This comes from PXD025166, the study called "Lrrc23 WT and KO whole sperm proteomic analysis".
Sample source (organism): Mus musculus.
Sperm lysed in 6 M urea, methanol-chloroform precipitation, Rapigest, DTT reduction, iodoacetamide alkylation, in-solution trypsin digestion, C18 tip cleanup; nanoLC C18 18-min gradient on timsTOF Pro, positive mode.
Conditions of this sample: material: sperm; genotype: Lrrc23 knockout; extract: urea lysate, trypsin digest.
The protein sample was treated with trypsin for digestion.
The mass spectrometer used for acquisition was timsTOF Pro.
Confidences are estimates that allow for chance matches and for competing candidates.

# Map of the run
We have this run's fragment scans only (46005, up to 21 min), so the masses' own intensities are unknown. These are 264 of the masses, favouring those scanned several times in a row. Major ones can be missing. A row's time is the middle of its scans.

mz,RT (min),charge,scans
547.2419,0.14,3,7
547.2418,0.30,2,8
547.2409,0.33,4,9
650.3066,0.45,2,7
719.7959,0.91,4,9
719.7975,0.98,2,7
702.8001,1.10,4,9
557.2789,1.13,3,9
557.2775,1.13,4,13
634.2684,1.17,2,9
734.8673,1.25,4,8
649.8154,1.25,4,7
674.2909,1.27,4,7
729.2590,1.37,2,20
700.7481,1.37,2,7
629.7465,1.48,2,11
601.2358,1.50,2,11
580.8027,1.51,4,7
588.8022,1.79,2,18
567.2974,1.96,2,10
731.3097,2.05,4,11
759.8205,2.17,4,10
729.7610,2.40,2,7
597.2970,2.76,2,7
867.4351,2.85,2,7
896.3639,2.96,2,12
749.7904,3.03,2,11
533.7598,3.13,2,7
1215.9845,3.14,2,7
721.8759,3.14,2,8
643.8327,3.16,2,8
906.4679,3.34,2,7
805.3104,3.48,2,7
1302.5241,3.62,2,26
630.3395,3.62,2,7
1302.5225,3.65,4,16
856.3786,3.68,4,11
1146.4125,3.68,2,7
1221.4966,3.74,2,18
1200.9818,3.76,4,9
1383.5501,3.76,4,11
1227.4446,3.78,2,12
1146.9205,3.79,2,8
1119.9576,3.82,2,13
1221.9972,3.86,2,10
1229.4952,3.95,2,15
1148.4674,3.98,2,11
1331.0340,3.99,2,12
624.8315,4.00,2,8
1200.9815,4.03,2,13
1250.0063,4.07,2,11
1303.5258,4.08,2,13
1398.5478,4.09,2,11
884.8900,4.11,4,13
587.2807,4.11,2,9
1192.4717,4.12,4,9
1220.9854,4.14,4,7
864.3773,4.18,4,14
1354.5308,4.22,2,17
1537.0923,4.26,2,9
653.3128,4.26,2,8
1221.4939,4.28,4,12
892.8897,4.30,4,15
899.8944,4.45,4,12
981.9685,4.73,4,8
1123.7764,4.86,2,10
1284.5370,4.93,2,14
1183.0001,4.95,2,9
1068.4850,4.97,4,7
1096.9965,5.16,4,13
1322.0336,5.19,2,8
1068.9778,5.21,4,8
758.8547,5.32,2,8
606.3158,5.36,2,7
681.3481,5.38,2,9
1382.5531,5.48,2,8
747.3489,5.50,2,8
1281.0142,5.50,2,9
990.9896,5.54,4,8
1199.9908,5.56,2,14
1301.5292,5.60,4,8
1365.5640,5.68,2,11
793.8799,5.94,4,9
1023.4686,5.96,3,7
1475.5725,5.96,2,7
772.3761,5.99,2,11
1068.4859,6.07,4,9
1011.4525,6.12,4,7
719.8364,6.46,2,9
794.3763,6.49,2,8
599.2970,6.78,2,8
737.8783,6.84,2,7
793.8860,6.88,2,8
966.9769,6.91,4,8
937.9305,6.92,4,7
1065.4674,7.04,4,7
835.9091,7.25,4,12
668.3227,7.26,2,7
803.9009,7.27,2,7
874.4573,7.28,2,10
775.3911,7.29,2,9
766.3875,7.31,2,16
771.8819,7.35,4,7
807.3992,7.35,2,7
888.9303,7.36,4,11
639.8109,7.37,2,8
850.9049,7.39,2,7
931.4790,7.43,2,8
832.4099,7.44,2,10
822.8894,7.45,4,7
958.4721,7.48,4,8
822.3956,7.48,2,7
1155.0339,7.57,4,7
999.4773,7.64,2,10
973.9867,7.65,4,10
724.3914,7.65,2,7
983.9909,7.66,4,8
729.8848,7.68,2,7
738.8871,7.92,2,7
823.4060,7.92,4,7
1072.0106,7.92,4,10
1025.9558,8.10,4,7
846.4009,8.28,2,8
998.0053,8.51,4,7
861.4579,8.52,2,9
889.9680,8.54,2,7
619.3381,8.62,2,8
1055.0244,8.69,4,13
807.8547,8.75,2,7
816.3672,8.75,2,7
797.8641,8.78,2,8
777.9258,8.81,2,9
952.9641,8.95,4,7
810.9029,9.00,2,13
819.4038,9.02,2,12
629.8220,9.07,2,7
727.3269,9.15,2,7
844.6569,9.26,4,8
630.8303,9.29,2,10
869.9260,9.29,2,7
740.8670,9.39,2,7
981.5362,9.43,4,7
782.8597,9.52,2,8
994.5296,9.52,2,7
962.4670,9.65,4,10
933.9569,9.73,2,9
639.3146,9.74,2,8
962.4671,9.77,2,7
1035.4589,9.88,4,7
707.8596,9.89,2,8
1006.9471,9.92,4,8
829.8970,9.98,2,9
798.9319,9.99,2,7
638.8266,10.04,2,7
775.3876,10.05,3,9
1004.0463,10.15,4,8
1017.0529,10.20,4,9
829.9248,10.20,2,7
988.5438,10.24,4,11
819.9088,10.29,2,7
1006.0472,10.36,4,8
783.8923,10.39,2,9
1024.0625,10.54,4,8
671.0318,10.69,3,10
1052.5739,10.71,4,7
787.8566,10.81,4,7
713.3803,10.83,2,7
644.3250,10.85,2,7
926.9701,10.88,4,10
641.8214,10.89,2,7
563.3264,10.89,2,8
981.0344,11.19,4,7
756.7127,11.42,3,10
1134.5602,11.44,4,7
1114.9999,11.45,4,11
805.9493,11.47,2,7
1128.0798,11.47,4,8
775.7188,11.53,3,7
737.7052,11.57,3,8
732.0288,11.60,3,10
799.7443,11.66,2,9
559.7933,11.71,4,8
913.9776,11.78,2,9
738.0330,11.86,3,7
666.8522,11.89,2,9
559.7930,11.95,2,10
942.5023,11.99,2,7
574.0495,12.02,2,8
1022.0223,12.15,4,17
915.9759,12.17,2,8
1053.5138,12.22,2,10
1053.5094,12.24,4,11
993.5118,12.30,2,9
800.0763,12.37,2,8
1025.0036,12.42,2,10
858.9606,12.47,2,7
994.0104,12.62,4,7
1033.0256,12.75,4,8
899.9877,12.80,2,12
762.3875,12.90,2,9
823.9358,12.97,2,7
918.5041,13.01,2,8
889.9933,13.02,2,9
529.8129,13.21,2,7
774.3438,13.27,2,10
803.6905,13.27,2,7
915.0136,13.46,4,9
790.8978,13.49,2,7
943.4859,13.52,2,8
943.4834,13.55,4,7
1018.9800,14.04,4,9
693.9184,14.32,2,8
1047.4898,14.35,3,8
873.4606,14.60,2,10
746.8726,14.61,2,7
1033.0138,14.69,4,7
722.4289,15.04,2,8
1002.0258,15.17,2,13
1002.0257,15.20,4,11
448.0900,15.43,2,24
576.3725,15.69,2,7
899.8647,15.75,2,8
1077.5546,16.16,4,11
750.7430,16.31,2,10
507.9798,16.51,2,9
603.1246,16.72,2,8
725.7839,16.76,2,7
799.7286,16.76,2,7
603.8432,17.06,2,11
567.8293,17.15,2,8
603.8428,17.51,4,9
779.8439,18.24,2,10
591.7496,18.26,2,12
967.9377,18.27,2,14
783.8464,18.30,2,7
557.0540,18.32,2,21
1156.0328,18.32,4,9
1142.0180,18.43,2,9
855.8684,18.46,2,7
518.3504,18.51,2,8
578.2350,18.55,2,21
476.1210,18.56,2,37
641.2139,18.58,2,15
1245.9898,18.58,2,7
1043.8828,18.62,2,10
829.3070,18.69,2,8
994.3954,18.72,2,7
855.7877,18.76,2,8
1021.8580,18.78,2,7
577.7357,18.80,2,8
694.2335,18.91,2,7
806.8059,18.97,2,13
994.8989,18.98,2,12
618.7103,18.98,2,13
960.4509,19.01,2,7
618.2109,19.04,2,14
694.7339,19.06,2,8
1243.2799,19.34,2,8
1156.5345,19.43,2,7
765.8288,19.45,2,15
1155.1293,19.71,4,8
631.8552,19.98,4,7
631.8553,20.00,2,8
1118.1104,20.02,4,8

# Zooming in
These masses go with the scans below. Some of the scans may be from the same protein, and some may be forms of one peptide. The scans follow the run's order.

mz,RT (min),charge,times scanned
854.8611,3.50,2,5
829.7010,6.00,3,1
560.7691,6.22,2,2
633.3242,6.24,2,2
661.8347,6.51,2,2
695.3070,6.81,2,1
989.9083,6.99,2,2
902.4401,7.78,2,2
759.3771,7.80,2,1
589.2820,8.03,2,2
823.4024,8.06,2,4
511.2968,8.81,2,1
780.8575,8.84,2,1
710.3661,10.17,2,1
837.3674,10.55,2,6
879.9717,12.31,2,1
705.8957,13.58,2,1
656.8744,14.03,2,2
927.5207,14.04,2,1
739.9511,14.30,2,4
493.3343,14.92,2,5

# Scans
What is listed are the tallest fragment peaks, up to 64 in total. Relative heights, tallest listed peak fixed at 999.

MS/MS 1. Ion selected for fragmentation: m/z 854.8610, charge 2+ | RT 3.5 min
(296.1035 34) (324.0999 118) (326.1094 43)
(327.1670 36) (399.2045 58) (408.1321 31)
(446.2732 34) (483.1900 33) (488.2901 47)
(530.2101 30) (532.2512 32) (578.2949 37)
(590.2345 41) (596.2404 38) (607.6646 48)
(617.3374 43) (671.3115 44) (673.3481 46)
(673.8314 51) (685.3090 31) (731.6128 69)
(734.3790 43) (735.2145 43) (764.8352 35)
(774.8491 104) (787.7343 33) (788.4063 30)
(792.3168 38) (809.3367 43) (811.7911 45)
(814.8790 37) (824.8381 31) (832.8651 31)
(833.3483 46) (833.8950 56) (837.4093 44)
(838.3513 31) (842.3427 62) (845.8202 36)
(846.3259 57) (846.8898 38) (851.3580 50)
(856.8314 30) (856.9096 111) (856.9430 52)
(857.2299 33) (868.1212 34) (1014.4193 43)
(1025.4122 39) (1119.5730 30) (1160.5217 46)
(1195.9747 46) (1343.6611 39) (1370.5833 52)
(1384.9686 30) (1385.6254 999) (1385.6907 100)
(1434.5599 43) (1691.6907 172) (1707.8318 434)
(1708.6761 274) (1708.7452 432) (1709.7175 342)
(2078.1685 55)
Proposed sequence: C(cam)YPQENEDGQNVQK
Confidence in the match: 90%
Protein: RING finger protein 17 (Rnf17, Q99MV7)
Interpreted peaks: 488.2901 [y4], 1160.5217 [y10], 1385.6254 [y12], 774.8491 [y13²⁺], 324.0999 [b2], 1434.5599 [b12], 296.1035 [a2]

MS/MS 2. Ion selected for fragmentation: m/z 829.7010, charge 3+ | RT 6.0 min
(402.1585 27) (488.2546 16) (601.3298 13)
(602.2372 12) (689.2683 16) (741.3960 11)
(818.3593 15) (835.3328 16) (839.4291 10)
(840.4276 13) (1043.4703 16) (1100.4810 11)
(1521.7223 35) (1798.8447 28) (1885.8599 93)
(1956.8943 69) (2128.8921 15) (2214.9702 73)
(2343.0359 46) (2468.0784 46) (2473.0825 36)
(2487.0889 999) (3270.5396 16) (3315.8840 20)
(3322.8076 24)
Proposed sequence: SGQEEASYNC(cam)HNSAITHLEPSR
Confidence in the match: 99%
Protein: DDB1- and CUL4-associated factor 1 (Dcaf1, Q80TR8)
Interpreted peaks: 488.2546 [y4], 601.3298 [y5], 839.4291 [y7], 1521.7223 [y13], 1798.8447 [y15], 1885.8599 [y16], 1956.8943 [y17], 1043.4703 [y18²⁺], 2214.9702 [y19], 2343.0359 [y20], 402.1585 [b4], 602.2372 [b6], 689.2683 [b7], 2128.8921 [b19], 2487.0889 [p]

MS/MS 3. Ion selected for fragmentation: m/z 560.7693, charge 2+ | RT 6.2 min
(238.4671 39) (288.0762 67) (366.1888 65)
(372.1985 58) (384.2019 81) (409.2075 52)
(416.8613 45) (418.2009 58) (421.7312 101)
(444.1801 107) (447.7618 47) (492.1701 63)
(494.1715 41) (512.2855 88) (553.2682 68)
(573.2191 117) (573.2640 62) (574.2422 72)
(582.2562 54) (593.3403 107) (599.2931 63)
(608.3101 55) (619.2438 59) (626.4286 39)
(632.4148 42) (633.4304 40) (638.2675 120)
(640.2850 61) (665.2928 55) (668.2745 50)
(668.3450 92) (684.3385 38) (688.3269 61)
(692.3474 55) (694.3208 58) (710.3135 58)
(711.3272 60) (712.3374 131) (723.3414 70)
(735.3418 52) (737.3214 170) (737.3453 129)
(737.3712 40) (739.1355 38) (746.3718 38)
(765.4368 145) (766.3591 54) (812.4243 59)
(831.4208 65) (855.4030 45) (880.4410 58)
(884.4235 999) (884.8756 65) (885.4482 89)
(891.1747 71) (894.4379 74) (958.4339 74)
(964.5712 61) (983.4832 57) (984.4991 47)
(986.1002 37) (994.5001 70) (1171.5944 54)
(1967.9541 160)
Proposed sequence: HVFVGGDDFK
Confidence in the match: 99%
Protein: Inositol-3-phosphate synthase 1 (Isyna1, Q9JHU9)
Interpreted peaks: 409.2075 [y3], 737.3453 [y7], 983.4832 [y9], 384.2019 [b3], 712.3374 [b7], 366.1888 [b3-H2O]

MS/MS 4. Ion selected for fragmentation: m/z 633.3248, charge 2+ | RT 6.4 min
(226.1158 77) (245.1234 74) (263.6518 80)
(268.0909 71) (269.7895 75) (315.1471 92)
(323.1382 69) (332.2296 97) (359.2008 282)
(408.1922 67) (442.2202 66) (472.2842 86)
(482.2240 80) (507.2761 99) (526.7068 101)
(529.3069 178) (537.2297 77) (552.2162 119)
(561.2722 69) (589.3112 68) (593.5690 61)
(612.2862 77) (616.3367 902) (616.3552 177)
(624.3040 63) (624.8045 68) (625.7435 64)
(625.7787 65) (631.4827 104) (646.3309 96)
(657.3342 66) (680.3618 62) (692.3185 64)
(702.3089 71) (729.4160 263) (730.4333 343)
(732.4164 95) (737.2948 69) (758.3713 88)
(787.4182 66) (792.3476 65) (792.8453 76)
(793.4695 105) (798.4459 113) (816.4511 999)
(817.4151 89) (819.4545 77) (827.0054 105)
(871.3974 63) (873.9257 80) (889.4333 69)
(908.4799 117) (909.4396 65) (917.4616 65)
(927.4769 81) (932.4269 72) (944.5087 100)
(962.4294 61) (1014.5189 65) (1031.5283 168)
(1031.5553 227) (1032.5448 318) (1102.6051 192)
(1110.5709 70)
Proposed sequence: YASQSISGIPSR
Confidence in the match: 99%
Protein: Immunoglobulin kappa chain variable 5-43 (Igkv5-43, A0A0B4J1J2)
Interpreted peaks: 359.2008 [y3], 472.2842 [y4], 529.3069 [y5], 616.3367 [y6], 729.4160 [y7], 816.4511 [y8], 944.5087 [y9], 1031.5283 [y10], 537.2297 [b5], 245.1234 [y2-NH3], 798.4459 [y8-H2O], 927.4769 [y9-NH3], 1014.5189 [y10-NH3], 889.4333 [b9-H2O], 624.8045 [p-NH3²⁺]

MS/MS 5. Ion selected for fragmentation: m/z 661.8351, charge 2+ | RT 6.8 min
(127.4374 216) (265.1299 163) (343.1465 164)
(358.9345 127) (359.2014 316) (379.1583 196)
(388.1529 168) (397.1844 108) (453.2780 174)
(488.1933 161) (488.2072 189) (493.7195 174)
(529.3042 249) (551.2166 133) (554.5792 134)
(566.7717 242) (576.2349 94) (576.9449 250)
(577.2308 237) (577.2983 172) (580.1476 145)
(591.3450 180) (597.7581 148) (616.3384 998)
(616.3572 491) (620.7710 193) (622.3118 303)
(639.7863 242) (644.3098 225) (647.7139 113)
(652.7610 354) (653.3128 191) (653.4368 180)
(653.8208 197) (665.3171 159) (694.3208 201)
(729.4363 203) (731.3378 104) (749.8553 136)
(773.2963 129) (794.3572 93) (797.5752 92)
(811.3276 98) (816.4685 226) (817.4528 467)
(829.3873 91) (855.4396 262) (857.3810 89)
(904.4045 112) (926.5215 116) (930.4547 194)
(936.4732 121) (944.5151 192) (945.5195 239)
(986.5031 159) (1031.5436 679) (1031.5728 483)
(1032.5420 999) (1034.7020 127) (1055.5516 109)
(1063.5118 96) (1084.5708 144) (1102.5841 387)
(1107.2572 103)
Relative to scan 4, the neutral mass is about 57.02 Da heavier. Shared peaks include scan 4's y3, y5, y6, y8, y9 and y10.
Proposed sequence: (cam)-YASQSISGIPSR
Confidence in the match: 85%
Other possibilities: something else, 15%
Protein: Immunoglobulin kappa chain variable 5-43 (Igkv5-43, A0A0B4J1J2)
Interpreted peaks: 359.2014 [y3], 529.3042 [y5], 616.3384 [y6], 729.4363 [y7], 816.4685 [y8], 944.5151 [y9], 1031.5436 [y10], 1102.5841 [y11], 379.1583 [b3], 794.3572 [b7], 926.5215 [y9-H2O], 1084.5708 [y11-H2O], 576.2349 [b5-H2O], 577.2308 [b5-NH3], 653.3128 [p-NH3²⁺]

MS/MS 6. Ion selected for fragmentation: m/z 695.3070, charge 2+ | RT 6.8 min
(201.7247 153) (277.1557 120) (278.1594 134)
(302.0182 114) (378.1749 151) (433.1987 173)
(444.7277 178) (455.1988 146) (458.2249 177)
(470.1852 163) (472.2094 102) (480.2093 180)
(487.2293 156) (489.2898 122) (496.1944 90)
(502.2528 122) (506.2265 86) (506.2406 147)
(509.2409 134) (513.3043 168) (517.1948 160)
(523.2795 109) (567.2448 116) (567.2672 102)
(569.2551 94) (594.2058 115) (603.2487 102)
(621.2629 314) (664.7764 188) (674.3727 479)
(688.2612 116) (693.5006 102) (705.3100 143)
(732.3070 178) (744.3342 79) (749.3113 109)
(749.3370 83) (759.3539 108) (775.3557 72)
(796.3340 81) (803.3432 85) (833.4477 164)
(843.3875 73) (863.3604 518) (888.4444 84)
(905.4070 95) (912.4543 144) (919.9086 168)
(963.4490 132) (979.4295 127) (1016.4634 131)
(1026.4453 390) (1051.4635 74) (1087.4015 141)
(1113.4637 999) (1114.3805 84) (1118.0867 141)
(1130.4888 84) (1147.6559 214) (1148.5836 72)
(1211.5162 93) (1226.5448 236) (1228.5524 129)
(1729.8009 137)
Proposed sequence: YLSYNQDAMER
Confidence in the match: 99%
Protein: DDB1- and CUL4-associated factor 1 (Dcaf1, Q80TR8)
Interpreted peaks: 506.2406 [y4], 621.2629 [y5], 749.3370 [y6], 863.3604 [y7], 1026.4453 [y8], 1113.4637 [y9], 1226.5448 [y10], 277.1557 [b2], 603.2487 [y5-H2O], 732.3070 [y6-NH3], 509.2409 [b4-H2O]

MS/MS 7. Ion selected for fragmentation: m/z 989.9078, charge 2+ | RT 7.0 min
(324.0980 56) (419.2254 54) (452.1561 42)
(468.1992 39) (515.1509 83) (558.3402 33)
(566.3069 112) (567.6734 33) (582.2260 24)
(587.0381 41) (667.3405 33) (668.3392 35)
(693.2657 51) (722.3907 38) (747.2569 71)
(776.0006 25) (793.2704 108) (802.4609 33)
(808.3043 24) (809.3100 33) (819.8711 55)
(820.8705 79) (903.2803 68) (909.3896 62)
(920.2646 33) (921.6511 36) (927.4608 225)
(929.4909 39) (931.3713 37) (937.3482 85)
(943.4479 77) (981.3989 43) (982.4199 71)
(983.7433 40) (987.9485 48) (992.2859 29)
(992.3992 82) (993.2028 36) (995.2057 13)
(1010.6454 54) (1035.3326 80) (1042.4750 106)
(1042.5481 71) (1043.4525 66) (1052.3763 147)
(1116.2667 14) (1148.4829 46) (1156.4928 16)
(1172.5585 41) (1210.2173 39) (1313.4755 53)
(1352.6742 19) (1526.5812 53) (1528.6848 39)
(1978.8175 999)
Proposed sequence: YC(cam)QQNNEDPYTFGGGTK
Confidence in the match: 90%
Protein: Ig kappa chain V-III region ABPC 22/PC 9245 (P01662)
Interpreted peaks: 419.2254 [y5], 667.3405 [y7], 927.4608 [y9], 1042.4750 [y10], 324.0980 [b2], 452.1561 [b3], 808.3043 [b6], 937.3482 [b7], 1052.3763 [b8], 1035.3326 [b8-NH3], 981.3989 [p-NH3²⁺], 1978.8175 [p]

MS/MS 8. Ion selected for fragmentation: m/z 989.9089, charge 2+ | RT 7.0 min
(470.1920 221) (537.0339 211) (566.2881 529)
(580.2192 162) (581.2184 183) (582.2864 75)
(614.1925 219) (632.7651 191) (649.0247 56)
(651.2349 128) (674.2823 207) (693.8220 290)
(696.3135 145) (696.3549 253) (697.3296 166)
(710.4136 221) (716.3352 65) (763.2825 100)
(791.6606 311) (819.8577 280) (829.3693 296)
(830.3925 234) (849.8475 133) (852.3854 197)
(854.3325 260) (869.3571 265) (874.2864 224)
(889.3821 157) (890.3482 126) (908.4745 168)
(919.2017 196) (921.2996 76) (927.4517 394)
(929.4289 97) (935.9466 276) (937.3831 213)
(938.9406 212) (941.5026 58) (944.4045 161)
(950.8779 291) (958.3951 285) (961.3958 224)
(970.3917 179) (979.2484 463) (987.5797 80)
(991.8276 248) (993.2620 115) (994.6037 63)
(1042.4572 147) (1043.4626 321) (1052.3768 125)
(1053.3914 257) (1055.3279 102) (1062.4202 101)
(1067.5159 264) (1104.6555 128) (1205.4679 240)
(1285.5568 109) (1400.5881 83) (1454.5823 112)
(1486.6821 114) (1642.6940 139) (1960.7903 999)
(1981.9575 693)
Same precursor as scan 7 and at about the same time. The peaks in common include scan 7's b8, y9 and y10.
Proposed sequence: YC(cam)QQNNEDPYTFGGGTK
Confidence in the match: 80%
Other possibilities: something else, 20%
Protein: Ig kappa chain V-III region ABPC 22/PC 9245 (P01662), if the peptide is right
Interpreted peaks: 566.2881 [y6], 830.3925 [y8], 927.4517 [y9], 1042.4572 [y10], 1285.5568 [y12], 580.2192 [b4], 1052.3768 [b8], 819.8577 [y15-NH3²⁺]

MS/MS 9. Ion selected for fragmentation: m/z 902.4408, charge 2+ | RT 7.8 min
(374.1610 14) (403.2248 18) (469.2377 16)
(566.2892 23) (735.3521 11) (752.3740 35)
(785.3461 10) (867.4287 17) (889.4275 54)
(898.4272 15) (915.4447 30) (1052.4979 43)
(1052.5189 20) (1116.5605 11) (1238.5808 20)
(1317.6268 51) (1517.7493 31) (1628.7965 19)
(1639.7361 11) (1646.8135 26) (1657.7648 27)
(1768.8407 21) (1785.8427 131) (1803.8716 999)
Proposed sequence: ASQSISNNLHWYQQK
Confidence in the match: 99%
Protein: Immunoglobulin kappa chain variable 5-43 (Igkv5-43, A0A0B4J1J2)
Interpreted peaks: 403.2248 [y3], 566.2892 [y4], 752.3740 [y5], 889.4275 [y6], 1116.5605 [y8], 1317.6268 [y10], 1517.7493 [y12], 374.1610 [b4], 915.4447 [b9], 1052.5189 [b10], 1238.5808 [b11], 1657.7648 [b14], 735.3521 [y5-NH3], 1628.7965 [y13-NH3], 469.2377 [b5-H2O], 785.3461 [b8-NH3], 898.4272 [b9-NH3], 1639.7361 [b14-H2O], 1803.8716 [p]

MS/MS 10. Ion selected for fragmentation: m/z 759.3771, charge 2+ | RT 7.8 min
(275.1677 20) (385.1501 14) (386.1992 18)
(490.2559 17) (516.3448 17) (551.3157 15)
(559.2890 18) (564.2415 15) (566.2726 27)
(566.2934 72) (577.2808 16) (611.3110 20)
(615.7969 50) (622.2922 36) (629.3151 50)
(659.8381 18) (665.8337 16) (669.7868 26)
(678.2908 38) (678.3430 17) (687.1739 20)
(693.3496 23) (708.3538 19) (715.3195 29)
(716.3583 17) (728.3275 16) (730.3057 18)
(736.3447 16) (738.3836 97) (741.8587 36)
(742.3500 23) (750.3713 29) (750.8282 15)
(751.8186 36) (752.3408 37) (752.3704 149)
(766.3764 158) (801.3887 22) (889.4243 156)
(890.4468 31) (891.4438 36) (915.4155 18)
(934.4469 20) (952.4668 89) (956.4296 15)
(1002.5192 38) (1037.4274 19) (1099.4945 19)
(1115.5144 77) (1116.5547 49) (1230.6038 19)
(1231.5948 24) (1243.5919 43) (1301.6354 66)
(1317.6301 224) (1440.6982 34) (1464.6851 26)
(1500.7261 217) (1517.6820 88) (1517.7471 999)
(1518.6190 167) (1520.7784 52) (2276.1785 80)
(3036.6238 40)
Relative to scan 9, this peptide measures about 286.13 Da lighter. Shared peaks include that scan's y4, y5, y6, y8 and y10. Moved by the same mass: scan 9's b9 to 629.3151 (b6 here), b10 to 766.3764 (b7 here), b11 to 952.4668 (b8 here).
Proposed sequence: SISNNLHWYQQK
Confidence in the match: 99%
Protein: Immunoglobulin kappa chain variable 5-43 (Igkv5-43, A0A0B4J1J2)
Interpreted peaks: 275.1677 [y2], 566.2934 [y4], 752.3704 [y5], 889.4243 [y6], 1002.5192 [y7], 1116.5547 [y8], 1230.6038 [y9], 615.7969 [y9²⁺], 1317.6301 [y10], 629.3151 [b6], 766.3764 [b7], 952.4668 [b8], 1115.5144 [b9], 1243.5919 [b10], 622.2922 [b10²⁺], 386.1992 [y3-NH3], 611.3110 [b6-H2O], 934.4469 [b8-H2O], 738.3836 [a7], 750.3713 [p-H2O²⁺], 1517.7471 [p]

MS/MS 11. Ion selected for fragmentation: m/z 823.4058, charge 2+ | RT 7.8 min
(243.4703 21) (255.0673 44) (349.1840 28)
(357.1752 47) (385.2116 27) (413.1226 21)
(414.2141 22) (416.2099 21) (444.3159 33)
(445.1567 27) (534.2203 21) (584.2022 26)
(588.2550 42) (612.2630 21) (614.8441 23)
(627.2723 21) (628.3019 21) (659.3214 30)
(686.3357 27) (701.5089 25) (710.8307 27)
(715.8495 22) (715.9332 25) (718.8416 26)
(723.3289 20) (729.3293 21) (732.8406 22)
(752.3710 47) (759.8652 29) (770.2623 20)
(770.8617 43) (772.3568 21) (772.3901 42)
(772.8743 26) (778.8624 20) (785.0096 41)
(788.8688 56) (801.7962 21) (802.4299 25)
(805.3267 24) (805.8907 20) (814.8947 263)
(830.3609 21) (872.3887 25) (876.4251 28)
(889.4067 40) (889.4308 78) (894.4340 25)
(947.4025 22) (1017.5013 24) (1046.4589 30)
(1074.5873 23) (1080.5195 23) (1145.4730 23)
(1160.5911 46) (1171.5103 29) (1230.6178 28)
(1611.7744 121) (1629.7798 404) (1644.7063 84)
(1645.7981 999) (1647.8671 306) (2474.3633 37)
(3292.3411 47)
Relative to scan 10, the neutral mass is about 128.06 Da heavier. Recurring here: scan 10's y5, y6 and y9. Shifted by that mass, divided by the ion's charge: that scan's b7 to 894.4340 (b8 here), b8 to 1080.5195 (b9 here), b10²⁺ to 686.3357 (b11²⁺ here).
Proposed sequence: QSISNNLHWYQQK
Confidence in the match: 95%
Protein: Immunoglobulin kappa chain variable 5-43 (Igkv5-43, A0A0B4J1J2)
Interpreted peaks: 752.3710 [y5], 889.4308 [y6], 1230.6178 [y9], 659.3214 [y10²⁺], 715.8495 [y11²⁺], 416.2099 [b4], 894.4340 [b8], 1080.5195 [b9], 686.3357 [b11²⁺], 872.3887 [y6-NH3], 627.2723 [b6-NH3], 876.4251 [b8-H2O], 814.8947 [p-NH3²⁺], 1645.7981 [p]

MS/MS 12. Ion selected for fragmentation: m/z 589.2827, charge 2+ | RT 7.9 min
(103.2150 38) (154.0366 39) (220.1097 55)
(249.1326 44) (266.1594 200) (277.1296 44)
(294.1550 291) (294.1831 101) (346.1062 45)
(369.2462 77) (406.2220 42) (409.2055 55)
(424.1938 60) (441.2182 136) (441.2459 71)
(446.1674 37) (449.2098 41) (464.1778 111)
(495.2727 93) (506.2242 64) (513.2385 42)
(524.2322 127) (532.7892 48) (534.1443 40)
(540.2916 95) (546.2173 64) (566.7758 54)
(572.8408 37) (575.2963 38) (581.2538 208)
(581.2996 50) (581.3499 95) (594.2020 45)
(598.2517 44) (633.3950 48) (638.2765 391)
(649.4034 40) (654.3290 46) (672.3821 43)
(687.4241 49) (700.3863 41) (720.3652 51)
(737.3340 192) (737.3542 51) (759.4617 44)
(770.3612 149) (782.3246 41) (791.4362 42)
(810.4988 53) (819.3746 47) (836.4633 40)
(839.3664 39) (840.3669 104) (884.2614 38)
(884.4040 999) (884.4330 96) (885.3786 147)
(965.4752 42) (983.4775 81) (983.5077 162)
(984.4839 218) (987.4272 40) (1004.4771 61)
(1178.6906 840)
Relative to scan 3, this peptide measures about 57.03 Da heavier. Recurring here: scan 3's y3 and y9. Moved by the same mass: scan 3's b3 to 441.2182.
Proposed sequence: (cam)-HVFVGGDDFK
Confidence in the match: 80%
Other possibilities: H(cam)VFVGGDDFK, 10%
Protein: Inositol-3-phosphate synthase 1 (Isyna1, Q9JHU9)
Interpreted peaks (top candidate): 294.1831 [y2], 409.2055 [y3], 524.2322 [y4], 581.2538 [y5], 638.2765 [y6], 983.4775 [y9], 294.1550 [b2], 441.2182 [b3], 540.2916 [b4], 654.3290 [b6], 506.2242 [y4-H2O], 965.4752 [y9-H2O], 266.1594 [a2]

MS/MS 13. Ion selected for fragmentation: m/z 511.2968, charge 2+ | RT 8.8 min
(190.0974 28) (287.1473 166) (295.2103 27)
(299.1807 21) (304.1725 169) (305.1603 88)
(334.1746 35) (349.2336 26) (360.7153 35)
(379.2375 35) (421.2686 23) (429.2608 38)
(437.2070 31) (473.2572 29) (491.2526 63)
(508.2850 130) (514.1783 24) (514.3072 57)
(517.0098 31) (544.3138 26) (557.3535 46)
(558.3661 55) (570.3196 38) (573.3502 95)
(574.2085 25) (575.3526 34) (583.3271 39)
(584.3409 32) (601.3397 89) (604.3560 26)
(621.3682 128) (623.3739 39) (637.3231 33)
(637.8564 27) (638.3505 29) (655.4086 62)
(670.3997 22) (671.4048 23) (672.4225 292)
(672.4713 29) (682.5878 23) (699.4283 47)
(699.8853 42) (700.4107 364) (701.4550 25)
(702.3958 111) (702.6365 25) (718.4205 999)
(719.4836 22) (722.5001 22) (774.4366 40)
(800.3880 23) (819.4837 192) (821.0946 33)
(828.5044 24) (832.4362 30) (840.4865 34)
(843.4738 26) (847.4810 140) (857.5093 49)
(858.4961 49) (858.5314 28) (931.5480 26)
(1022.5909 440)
Proposed sequence: FRPISVFR
Confidence in the match: 99%
Protein: DDB1- and CUL4-associated factor 1 (Dcaf1, Q80TR8)
Interpreted peaks: 508.2850 [y4], 621.3682 [y5], 718.4205 [y6], 304.1725 [b2], 514.3072 [b4], 601.3397 [b5], 700.4107 [b6], 847.4810 [b7], 305.1603 [y2-NH3], 491.2526 [y4-NH3], 287.1473 [b2-NH3], 583.3271 [b5-H2O], 573.3502 [a5], 819.4837 [a7], 334.1746 [SVF internal], 544.3138 [PISVF internal]

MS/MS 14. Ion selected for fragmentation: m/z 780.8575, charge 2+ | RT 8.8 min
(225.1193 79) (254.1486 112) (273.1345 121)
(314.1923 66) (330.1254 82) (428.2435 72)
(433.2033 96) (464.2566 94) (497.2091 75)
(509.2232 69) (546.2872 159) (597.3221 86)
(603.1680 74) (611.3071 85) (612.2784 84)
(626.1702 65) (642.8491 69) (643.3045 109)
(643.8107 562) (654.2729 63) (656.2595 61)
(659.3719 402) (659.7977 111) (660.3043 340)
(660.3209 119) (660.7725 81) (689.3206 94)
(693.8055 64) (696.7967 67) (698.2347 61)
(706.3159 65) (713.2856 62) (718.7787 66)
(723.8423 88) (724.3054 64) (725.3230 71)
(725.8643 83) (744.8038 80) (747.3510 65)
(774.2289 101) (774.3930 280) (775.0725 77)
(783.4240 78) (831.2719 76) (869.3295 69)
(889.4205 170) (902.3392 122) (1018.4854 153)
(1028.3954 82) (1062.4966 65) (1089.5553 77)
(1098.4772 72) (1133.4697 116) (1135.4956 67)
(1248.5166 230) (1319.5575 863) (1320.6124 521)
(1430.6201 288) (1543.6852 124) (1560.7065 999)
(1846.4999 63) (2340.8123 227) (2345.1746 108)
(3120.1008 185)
Proposed sequence: LQADDEDDLLEER
Confidence in the match: 99%
Protein: DDB1- and CUL4-associated factor 1 (Dcaf1, Q80TR8)
Interpreted peaks: 433.2033 [y3], 546.2872 [y4], 659.3719 [y5], 774.3930 [y6], 889.4205 [y7], 1018.4854 [y8], 1248.5166 [y10], 1319.5575 [y11], 724.3054 [y12²⁺], 902.3392 [b8], 225.1193 [b2-NH3], 654.2729 [b6-H2O], 1560.7065 [p]

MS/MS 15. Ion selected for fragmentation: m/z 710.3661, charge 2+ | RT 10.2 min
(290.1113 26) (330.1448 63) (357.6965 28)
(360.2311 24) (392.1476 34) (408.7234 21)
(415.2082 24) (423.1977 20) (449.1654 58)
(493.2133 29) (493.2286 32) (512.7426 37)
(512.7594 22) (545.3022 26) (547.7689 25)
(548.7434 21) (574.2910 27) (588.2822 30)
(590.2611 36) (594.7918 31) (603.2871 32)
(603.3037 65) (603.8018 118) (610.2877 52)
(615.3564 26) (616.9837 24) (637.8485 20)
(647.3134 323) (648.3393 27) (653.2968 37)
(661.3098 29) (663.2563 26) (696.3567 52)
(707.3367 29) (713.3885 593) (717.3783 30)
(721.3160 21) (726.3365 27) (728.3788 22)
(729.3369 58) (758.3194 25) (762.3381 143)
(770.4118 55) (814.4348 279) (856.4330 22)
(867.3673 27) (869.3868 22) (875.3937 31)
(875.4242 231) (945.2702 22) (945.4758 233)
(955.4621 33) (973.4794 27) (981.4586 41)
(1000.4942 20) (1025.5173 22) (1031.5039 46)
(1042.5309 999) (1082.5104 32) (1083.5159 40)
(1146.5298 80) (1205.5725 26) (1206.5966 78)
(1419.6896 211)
Proposed sequence: TLYPMTPAIEQR
Confidence in the match: 99%
Protein: DDB1- and CUL4-associated factor 1 (Dcaf1, Q80TR8)
Interpreted peaks: 545.3022 [y4], 713.3885 [y6], 814.4348 [y7], 945.4758 [y8], 1042.5309 [y9], 1205.5725 [y10], 603.3037 [y10²⁺], 707.3367 [b6], 875.4242 [b8], 696.3567 [y6-NH3], 1025.5173 [y9-NH3], 512.7594 [y9-H2O²⁺], 594.7918 [y10-NH3²⁺], 588.2822 [b5-H2O], 330.1448 [PMT internal]

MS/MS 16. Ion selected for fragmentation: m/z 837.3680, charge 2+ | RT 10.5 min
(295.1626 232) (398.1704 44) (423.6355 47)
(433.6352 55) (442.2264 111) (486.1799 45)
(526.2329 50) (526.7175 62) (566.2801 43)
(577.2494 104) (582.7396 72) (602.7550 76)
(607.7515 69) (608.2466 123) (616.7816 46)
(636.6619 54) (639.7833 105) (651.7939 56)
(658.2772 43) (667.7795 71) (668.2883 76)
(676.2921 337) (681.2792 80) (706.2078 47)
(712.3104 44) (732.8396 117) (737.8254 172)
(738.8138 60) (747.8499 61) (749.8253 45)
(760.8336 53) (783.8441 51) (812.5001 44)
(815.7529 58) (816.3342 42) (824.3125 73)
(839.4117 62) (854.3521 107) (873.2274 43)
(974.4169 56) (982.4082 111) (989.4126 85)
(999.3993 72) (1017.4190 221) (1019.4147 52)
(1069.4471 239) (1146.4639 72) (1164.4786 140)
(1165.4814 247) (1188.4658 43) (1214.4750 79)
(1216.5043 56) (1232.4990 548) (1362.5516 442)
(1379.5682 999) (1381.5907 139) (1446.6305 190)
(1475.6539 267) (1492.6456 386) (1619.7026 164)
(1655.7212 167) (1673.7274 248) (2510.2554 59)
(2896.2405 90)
Proposed sequence: FFENLNPMGNSM(ox)EK
Confidence in the match: 50%
Other possibilities: FFENLNPM(ox)GNSMEK, 10%; something else, 40%
Protein: Son of sevenless homolog 1 (Sos1, Q62245), if the peptide is right
Interpreted peaks (top candidate): 681.2792 [y6], 1379.5682 [y12], 616.7816 [y11-H2O²⁺], 1362.5516 [y12-NH3], 1673.7274 [p]

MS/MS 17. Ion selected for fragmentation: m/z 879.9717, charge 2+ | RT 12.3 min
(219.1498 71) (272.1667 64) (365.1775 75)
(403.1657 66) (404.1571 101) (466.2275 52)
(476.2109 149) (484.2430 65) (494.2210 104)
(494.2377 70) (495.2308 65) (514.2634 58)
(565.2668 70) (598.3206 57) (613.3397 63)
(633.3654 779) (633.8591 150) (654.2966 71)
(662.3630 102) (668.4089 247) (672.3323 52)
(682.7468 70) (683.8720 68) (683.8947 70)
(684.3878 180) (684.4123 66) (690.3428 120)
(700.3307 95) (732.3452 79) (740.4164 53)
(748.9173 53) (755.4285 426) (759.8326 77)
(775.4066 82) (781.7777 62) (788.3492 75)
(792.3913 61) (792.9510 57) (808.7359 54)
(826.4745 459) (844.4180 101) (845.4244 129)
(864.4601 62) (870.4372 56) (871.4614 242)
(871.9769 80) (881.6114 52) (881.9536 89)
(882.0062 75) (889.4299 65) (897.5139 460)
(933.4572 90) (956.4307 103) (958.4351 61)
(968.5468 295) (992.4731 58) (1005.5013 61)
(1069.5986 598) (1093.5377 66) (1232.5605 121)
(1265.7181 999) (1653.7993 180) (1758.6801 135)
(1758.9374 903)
Proposed sequence: SSAFTPVTAAASPVSLPR
Confidence in the match: 99%
Protein: DDB1- and CUL4-associated factor 1 (Dcaf1, Q80TR8)
Interpreted peaks: 272.1667 [y2], 668.4089 [y6], 755.4285 [y7], 826.4745 [y8], 897.5139 [y9], 968.5468 [y10], 1069.5986 [y11], 1265.7181 [y13], 633.3654 [y13²⁺], 683.8947 [y14²⁺], 792.9510 [y16²⁺], 494.2210 [b5], 690.3428 [b7], 933.4572 [b10], 748.9173 [y15-NH3²⁺], 476.2109 [b5-H2O], 672.3323 [b7-H2O], 844.4180 [b9-H2O], 466.2275 [a5], 871.4614 [p-NH3²⁺], 1758.9374 [p]

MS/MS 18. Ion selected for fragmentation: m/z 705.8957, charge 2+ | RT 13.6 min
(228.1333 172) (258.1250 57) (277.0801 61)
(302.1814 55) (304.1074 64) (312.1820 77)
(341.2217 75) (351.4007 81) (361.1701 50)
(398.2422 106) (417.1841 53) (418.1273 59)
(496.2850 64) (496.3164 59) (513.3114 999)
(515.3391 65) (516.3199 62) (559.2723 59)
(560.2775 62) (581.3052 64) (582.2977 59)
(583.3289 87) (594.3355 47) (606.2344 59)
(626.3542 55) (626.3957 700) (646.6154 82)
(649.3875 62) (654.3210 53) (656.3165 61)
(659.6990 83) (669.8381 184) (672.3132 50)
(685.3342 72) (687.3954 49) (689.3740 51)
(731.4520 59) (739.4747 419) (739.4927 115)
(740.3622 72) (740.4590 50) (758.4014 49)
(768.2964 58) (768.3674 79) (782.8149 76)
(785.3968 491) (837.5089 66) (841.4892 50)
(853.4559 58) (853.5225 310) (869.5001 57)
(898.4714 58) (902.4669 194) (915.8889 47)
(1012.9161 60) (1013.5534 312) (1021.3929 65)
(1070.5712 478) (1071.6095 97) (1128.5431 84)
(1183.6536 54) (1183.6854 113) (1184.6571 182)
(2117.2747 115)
Proposed sequence: (cam)-GLLGC(cam)NIIPLQR
Confidence in the match: 70%
Other possibilities: something else, 30%
Protein: 26S proteasome non-ATPase regulatory subunit 9 (Psmd9, Q9CR00), if the peptide is right
Interpreted peaks: 513.3114 [y4], 626.3957 [y5], 739.4747 [y6], 853.5225 [y7], 1013.5534 [y8], 1070.5712 [y9], 1183.6536 [y10], 228.1333 [b2], 341.2217 [b3], 398.2422 [b4], 672.3132 [b6], 785.3968 [b7], 898.4714 [b8], 496.2850 [y4-NH3], 768.3674 [b7-NH3]

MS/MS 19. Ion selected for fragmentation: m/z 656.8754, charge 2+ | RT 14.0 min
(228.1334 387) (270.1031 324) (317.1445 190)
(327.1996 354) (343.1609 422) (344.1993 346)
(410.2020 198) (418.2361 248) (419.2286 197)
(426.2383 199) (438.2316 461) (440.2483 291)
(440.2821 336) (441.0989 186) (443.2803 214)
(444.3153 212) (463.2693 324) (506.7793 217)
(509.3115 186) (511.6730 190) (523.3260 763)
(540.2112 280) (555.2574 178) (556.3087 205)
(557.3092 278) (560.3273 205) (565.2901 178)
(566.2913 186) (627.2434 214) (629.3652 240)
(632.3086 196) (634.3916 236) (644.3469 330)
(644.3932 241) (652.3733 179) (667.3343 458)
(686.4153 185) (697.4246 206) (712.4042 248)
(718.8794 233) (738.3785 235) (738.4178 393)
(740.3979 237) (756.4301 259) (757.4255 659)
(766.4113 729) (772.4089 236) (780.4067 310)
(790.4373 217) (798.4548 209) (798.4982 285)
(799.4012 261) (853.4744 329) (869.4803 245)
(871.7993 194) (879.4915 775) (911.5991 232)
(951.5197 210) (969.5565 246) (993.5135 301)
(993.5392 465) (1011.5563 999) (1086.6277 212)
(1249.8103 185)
Proposed sequence: NIVLTQSPASLAV
Confidence in the match: 99%
Protein: Ig kappa chain V-III region ABPC 22/PC 9245 (P01662)
Interpreted peaks: 772.4089 [y8], 228.1334 [b2], 327.1996 [b3], 440.2821 [b4], 756.4301 [b7], 853.4744 [b8], 1011.5563 [b10], 523.3260 [b5-H2O], 652.3733 [b6-NH3], 738.4178 [b7-H2O], 993.5392 [b10-H2O], 317.1445 [TQS internal], 343.1609 [SPAS internal], 440.2483 [PASLA internal]

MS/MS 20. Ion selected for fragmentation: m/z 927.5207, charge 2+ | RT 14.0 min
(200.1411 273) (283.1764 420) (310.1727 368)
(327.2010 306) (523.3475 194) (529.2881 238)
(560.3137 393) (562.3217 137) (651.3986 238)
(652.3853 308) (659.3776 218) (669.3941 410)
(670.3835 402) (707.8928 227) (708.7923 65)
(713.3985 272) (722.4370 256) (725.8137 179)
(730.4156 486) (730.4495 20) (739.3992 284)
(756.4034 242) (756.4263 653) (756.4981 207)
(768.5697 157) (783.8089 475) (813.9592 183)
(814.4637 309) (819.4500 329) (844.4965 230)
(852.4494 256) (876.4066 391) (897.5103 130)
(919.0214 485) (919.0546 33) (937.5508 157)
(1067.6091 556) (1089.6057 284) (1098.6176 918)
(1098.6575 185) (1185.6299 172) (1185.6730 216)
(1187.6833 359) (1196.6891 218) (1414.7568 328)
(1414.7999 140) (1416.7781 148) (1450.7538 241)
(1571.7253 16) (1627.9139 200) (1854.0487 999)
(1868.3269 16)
Proposed sequence: NIVLTQSPASLAVSLGQR
Confidence in the match: 90%
Protein: Ig kappa chain V-III region ABPC 22/PC 9245 (P01662)
Interpreted peaks: 560.3137 [y5], 659.3776 [y6], 730.4156 [y7], 1098.6176 [y11], 1185.6730 [y12], 1414.7568 [y14], 707.8928 [y14²⁺], 813.9592 [y16²⁺], 327.2010 [b3], 669.3941 [b6], 756.4263 [b7], 713.3985 [y7-NH3], 310.1727 [b3-NH3], 739.3992 [b7-NH3], 200.1411 [a2], 919.0214 [p-NH3²⁺], 1854.0487 [p], 814.4637 [y16²⁺ iso1]

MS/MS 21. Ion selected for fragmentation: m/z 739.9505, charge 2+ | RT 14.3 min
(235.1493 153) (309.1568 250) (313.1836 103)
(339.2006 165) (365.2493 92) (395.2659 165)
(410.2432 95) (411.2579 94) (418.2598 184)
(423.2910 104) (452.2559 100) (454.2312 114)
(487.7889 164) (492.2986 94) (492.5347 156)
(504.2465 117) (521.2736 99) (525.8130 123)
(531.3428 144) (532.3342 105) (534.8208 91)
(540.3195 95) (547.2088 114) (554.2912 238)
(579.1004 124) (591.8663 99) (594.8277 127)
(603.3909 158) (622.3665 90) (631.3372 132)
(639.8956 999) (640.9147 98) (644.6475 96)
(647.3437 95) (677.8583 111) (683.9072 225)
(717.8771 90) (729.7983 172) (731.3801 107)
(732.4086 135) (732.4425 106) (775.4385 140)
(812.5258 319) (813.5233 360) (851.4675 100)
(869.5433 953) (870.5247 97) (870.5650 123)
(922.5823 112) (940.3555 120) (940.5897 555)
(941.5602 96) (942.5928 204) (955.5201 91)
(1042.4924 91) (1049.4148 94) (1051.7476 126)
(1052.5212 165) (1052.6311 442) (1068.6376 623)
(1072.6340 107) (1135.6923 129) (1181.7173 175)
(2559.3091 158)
Proposed sequence: LSPIQAGPLALGTLK
Confidence in the match: 99%
Protein: Integrator complex assembly factor BRAT1 (Brat1, Q8C3R1)
Interpreted peaks: 418.2598 [y4], 531.3428 [y5], 812.5258 [y8], 869.5433 [y9], 940.5897 [y10], 1068.6376 [y11], 534.8208 [y11²⁺], 1181.7173 [y12], 639.8956 [y13²⁺], 411.2579 [b4], 922.5823 [y10-H2O], 525.8130 [y11-H2O²⁺], 313.1836 [IQA internal], 339.2006 [PIQ internal], 395.2659 [PLAL internal]

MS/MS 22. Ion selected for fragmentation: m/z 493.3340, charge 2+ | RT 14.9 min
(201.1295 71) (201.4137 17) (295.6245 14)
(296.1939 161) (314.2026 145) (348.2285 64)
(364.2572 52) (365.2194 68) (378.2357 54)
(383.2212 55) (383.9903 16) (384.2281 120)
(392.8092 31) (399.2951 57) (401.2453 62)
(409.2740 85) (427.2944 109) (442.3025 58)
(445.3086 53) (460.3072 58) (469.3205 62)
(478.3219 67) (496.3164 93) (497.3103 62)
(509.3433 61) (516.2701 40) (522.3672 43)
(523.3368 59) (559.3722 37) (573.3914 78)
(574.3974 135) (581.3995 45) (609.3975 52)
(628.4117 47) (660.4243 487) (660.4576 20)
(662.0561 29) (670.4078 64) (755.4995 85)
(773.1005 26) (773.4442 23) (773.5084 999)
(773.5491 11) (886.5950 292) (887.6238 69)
Proposed sequence: VLLSLLSIK
Confidence in the match: 95%
Protein: DDB1- and CUL4-associated factor 1 (Dcaf1, Q80TR8)
Interpreted peaks: 460.3072 [y4], 573.3914 [y5], 660.4243 [y6], 773.5084 [y7], 886.5950 [y8], 442.3025 [y4-H2O], 755.4995 [y7-H2O], 296.1939 [LLS-H2O internal], 314.2026 [LLS internal]

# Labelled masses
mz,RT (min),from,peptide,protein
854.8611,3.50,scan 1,C(cam)YPQENEDGQNVQK,Rnf17
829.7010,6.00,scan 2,SGQEEASYNC(cam)HNSAITHLEPSR,Dcaf1
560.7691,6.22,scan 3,HVFVGGDDFK,Isyna1
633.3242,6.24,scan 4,YASQSISGIPSR,Igkv5-43
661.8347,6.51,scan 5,(cam)-YASQSISGIPSR,Igkv5-43
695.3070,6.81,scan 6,YLSYNQDAMER,Dcaf1
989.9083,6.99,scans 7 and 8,YC(cam)QQNNEDPYTFGGGTK,Ig kappa chain V-III region ABPC 22/PC 9245 (P01662)
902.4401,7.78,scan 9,ASQSISNNLHWYQQK,Igkv5-43
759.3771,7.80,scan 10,SISNNLHWYQQK,Igkv5-43
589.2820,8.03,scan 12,(cam)-HVFVGGDDFK (site uncertain),Isyna1
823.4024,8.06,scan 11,QSISNNLHWYQQK,Igkv5-43
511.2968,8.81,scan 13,FRPISVFR,Dcaf1
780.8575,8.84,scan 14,LQADDEDDLLEER,Dcaf1
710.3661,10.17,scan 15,TLYPMTPAIEQR,Dcaf1
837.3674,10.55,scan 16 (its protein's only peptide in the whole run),FFENLNPMGNSM(ox)EK (uncertain),"Sos1, if the peptide is right (rests on one peptide)"
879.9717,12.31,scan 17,SSAFTPVTAAASPVSLPR,Dcaf1
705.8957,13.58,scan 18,(cam)-GLLGC(cam)NIIPLQR (uncertain),"Psmd9, if the peptide is right"
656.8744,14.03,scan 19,NIVLTQSPASLAV,Ig kappa chain V-III region ABPC 22/PC 9245 (P01662)
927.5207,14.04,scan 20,NIVLTQSPASLAVSLGQR,Ig kappa chain V-III region ABPC 22/PC 9245 (P01662)
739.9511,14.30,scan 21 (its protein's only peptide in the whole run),LSPIQAGPLALGTLK,Brat1 (rests on one peptide)
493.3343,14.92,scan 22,VLLSLLSIK,Dcaf1

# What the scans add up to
- Scans 2, 6, 13, 14, 15, 17 and 22: 7 peptides of DDB1- and CUL4-associated factor 1 (Dcaf1, Q80TR8). These scans cover residues 316-327, 418-428, 736-744, 883-900, 1079-1086, 1123-1144 and 1312-1324 of its 1506 residues.
- Scans 4, 5, 9, 10 and 11: 4 peptides of Immunoglobulin kappa chain variable 5-43 (Igkv5-43, A0A0B4J1J2). These scans cover residues 45-59 and 70-81 of its 115 residues.
- Scans 7, 19 and 20: 3 peptides of Ig kappa chain V-III region ABPC 22/PC 9245 (P01662). These scans cover residues 1-18 and 91-107 of its 111 residues. Scan 8 may belong here too.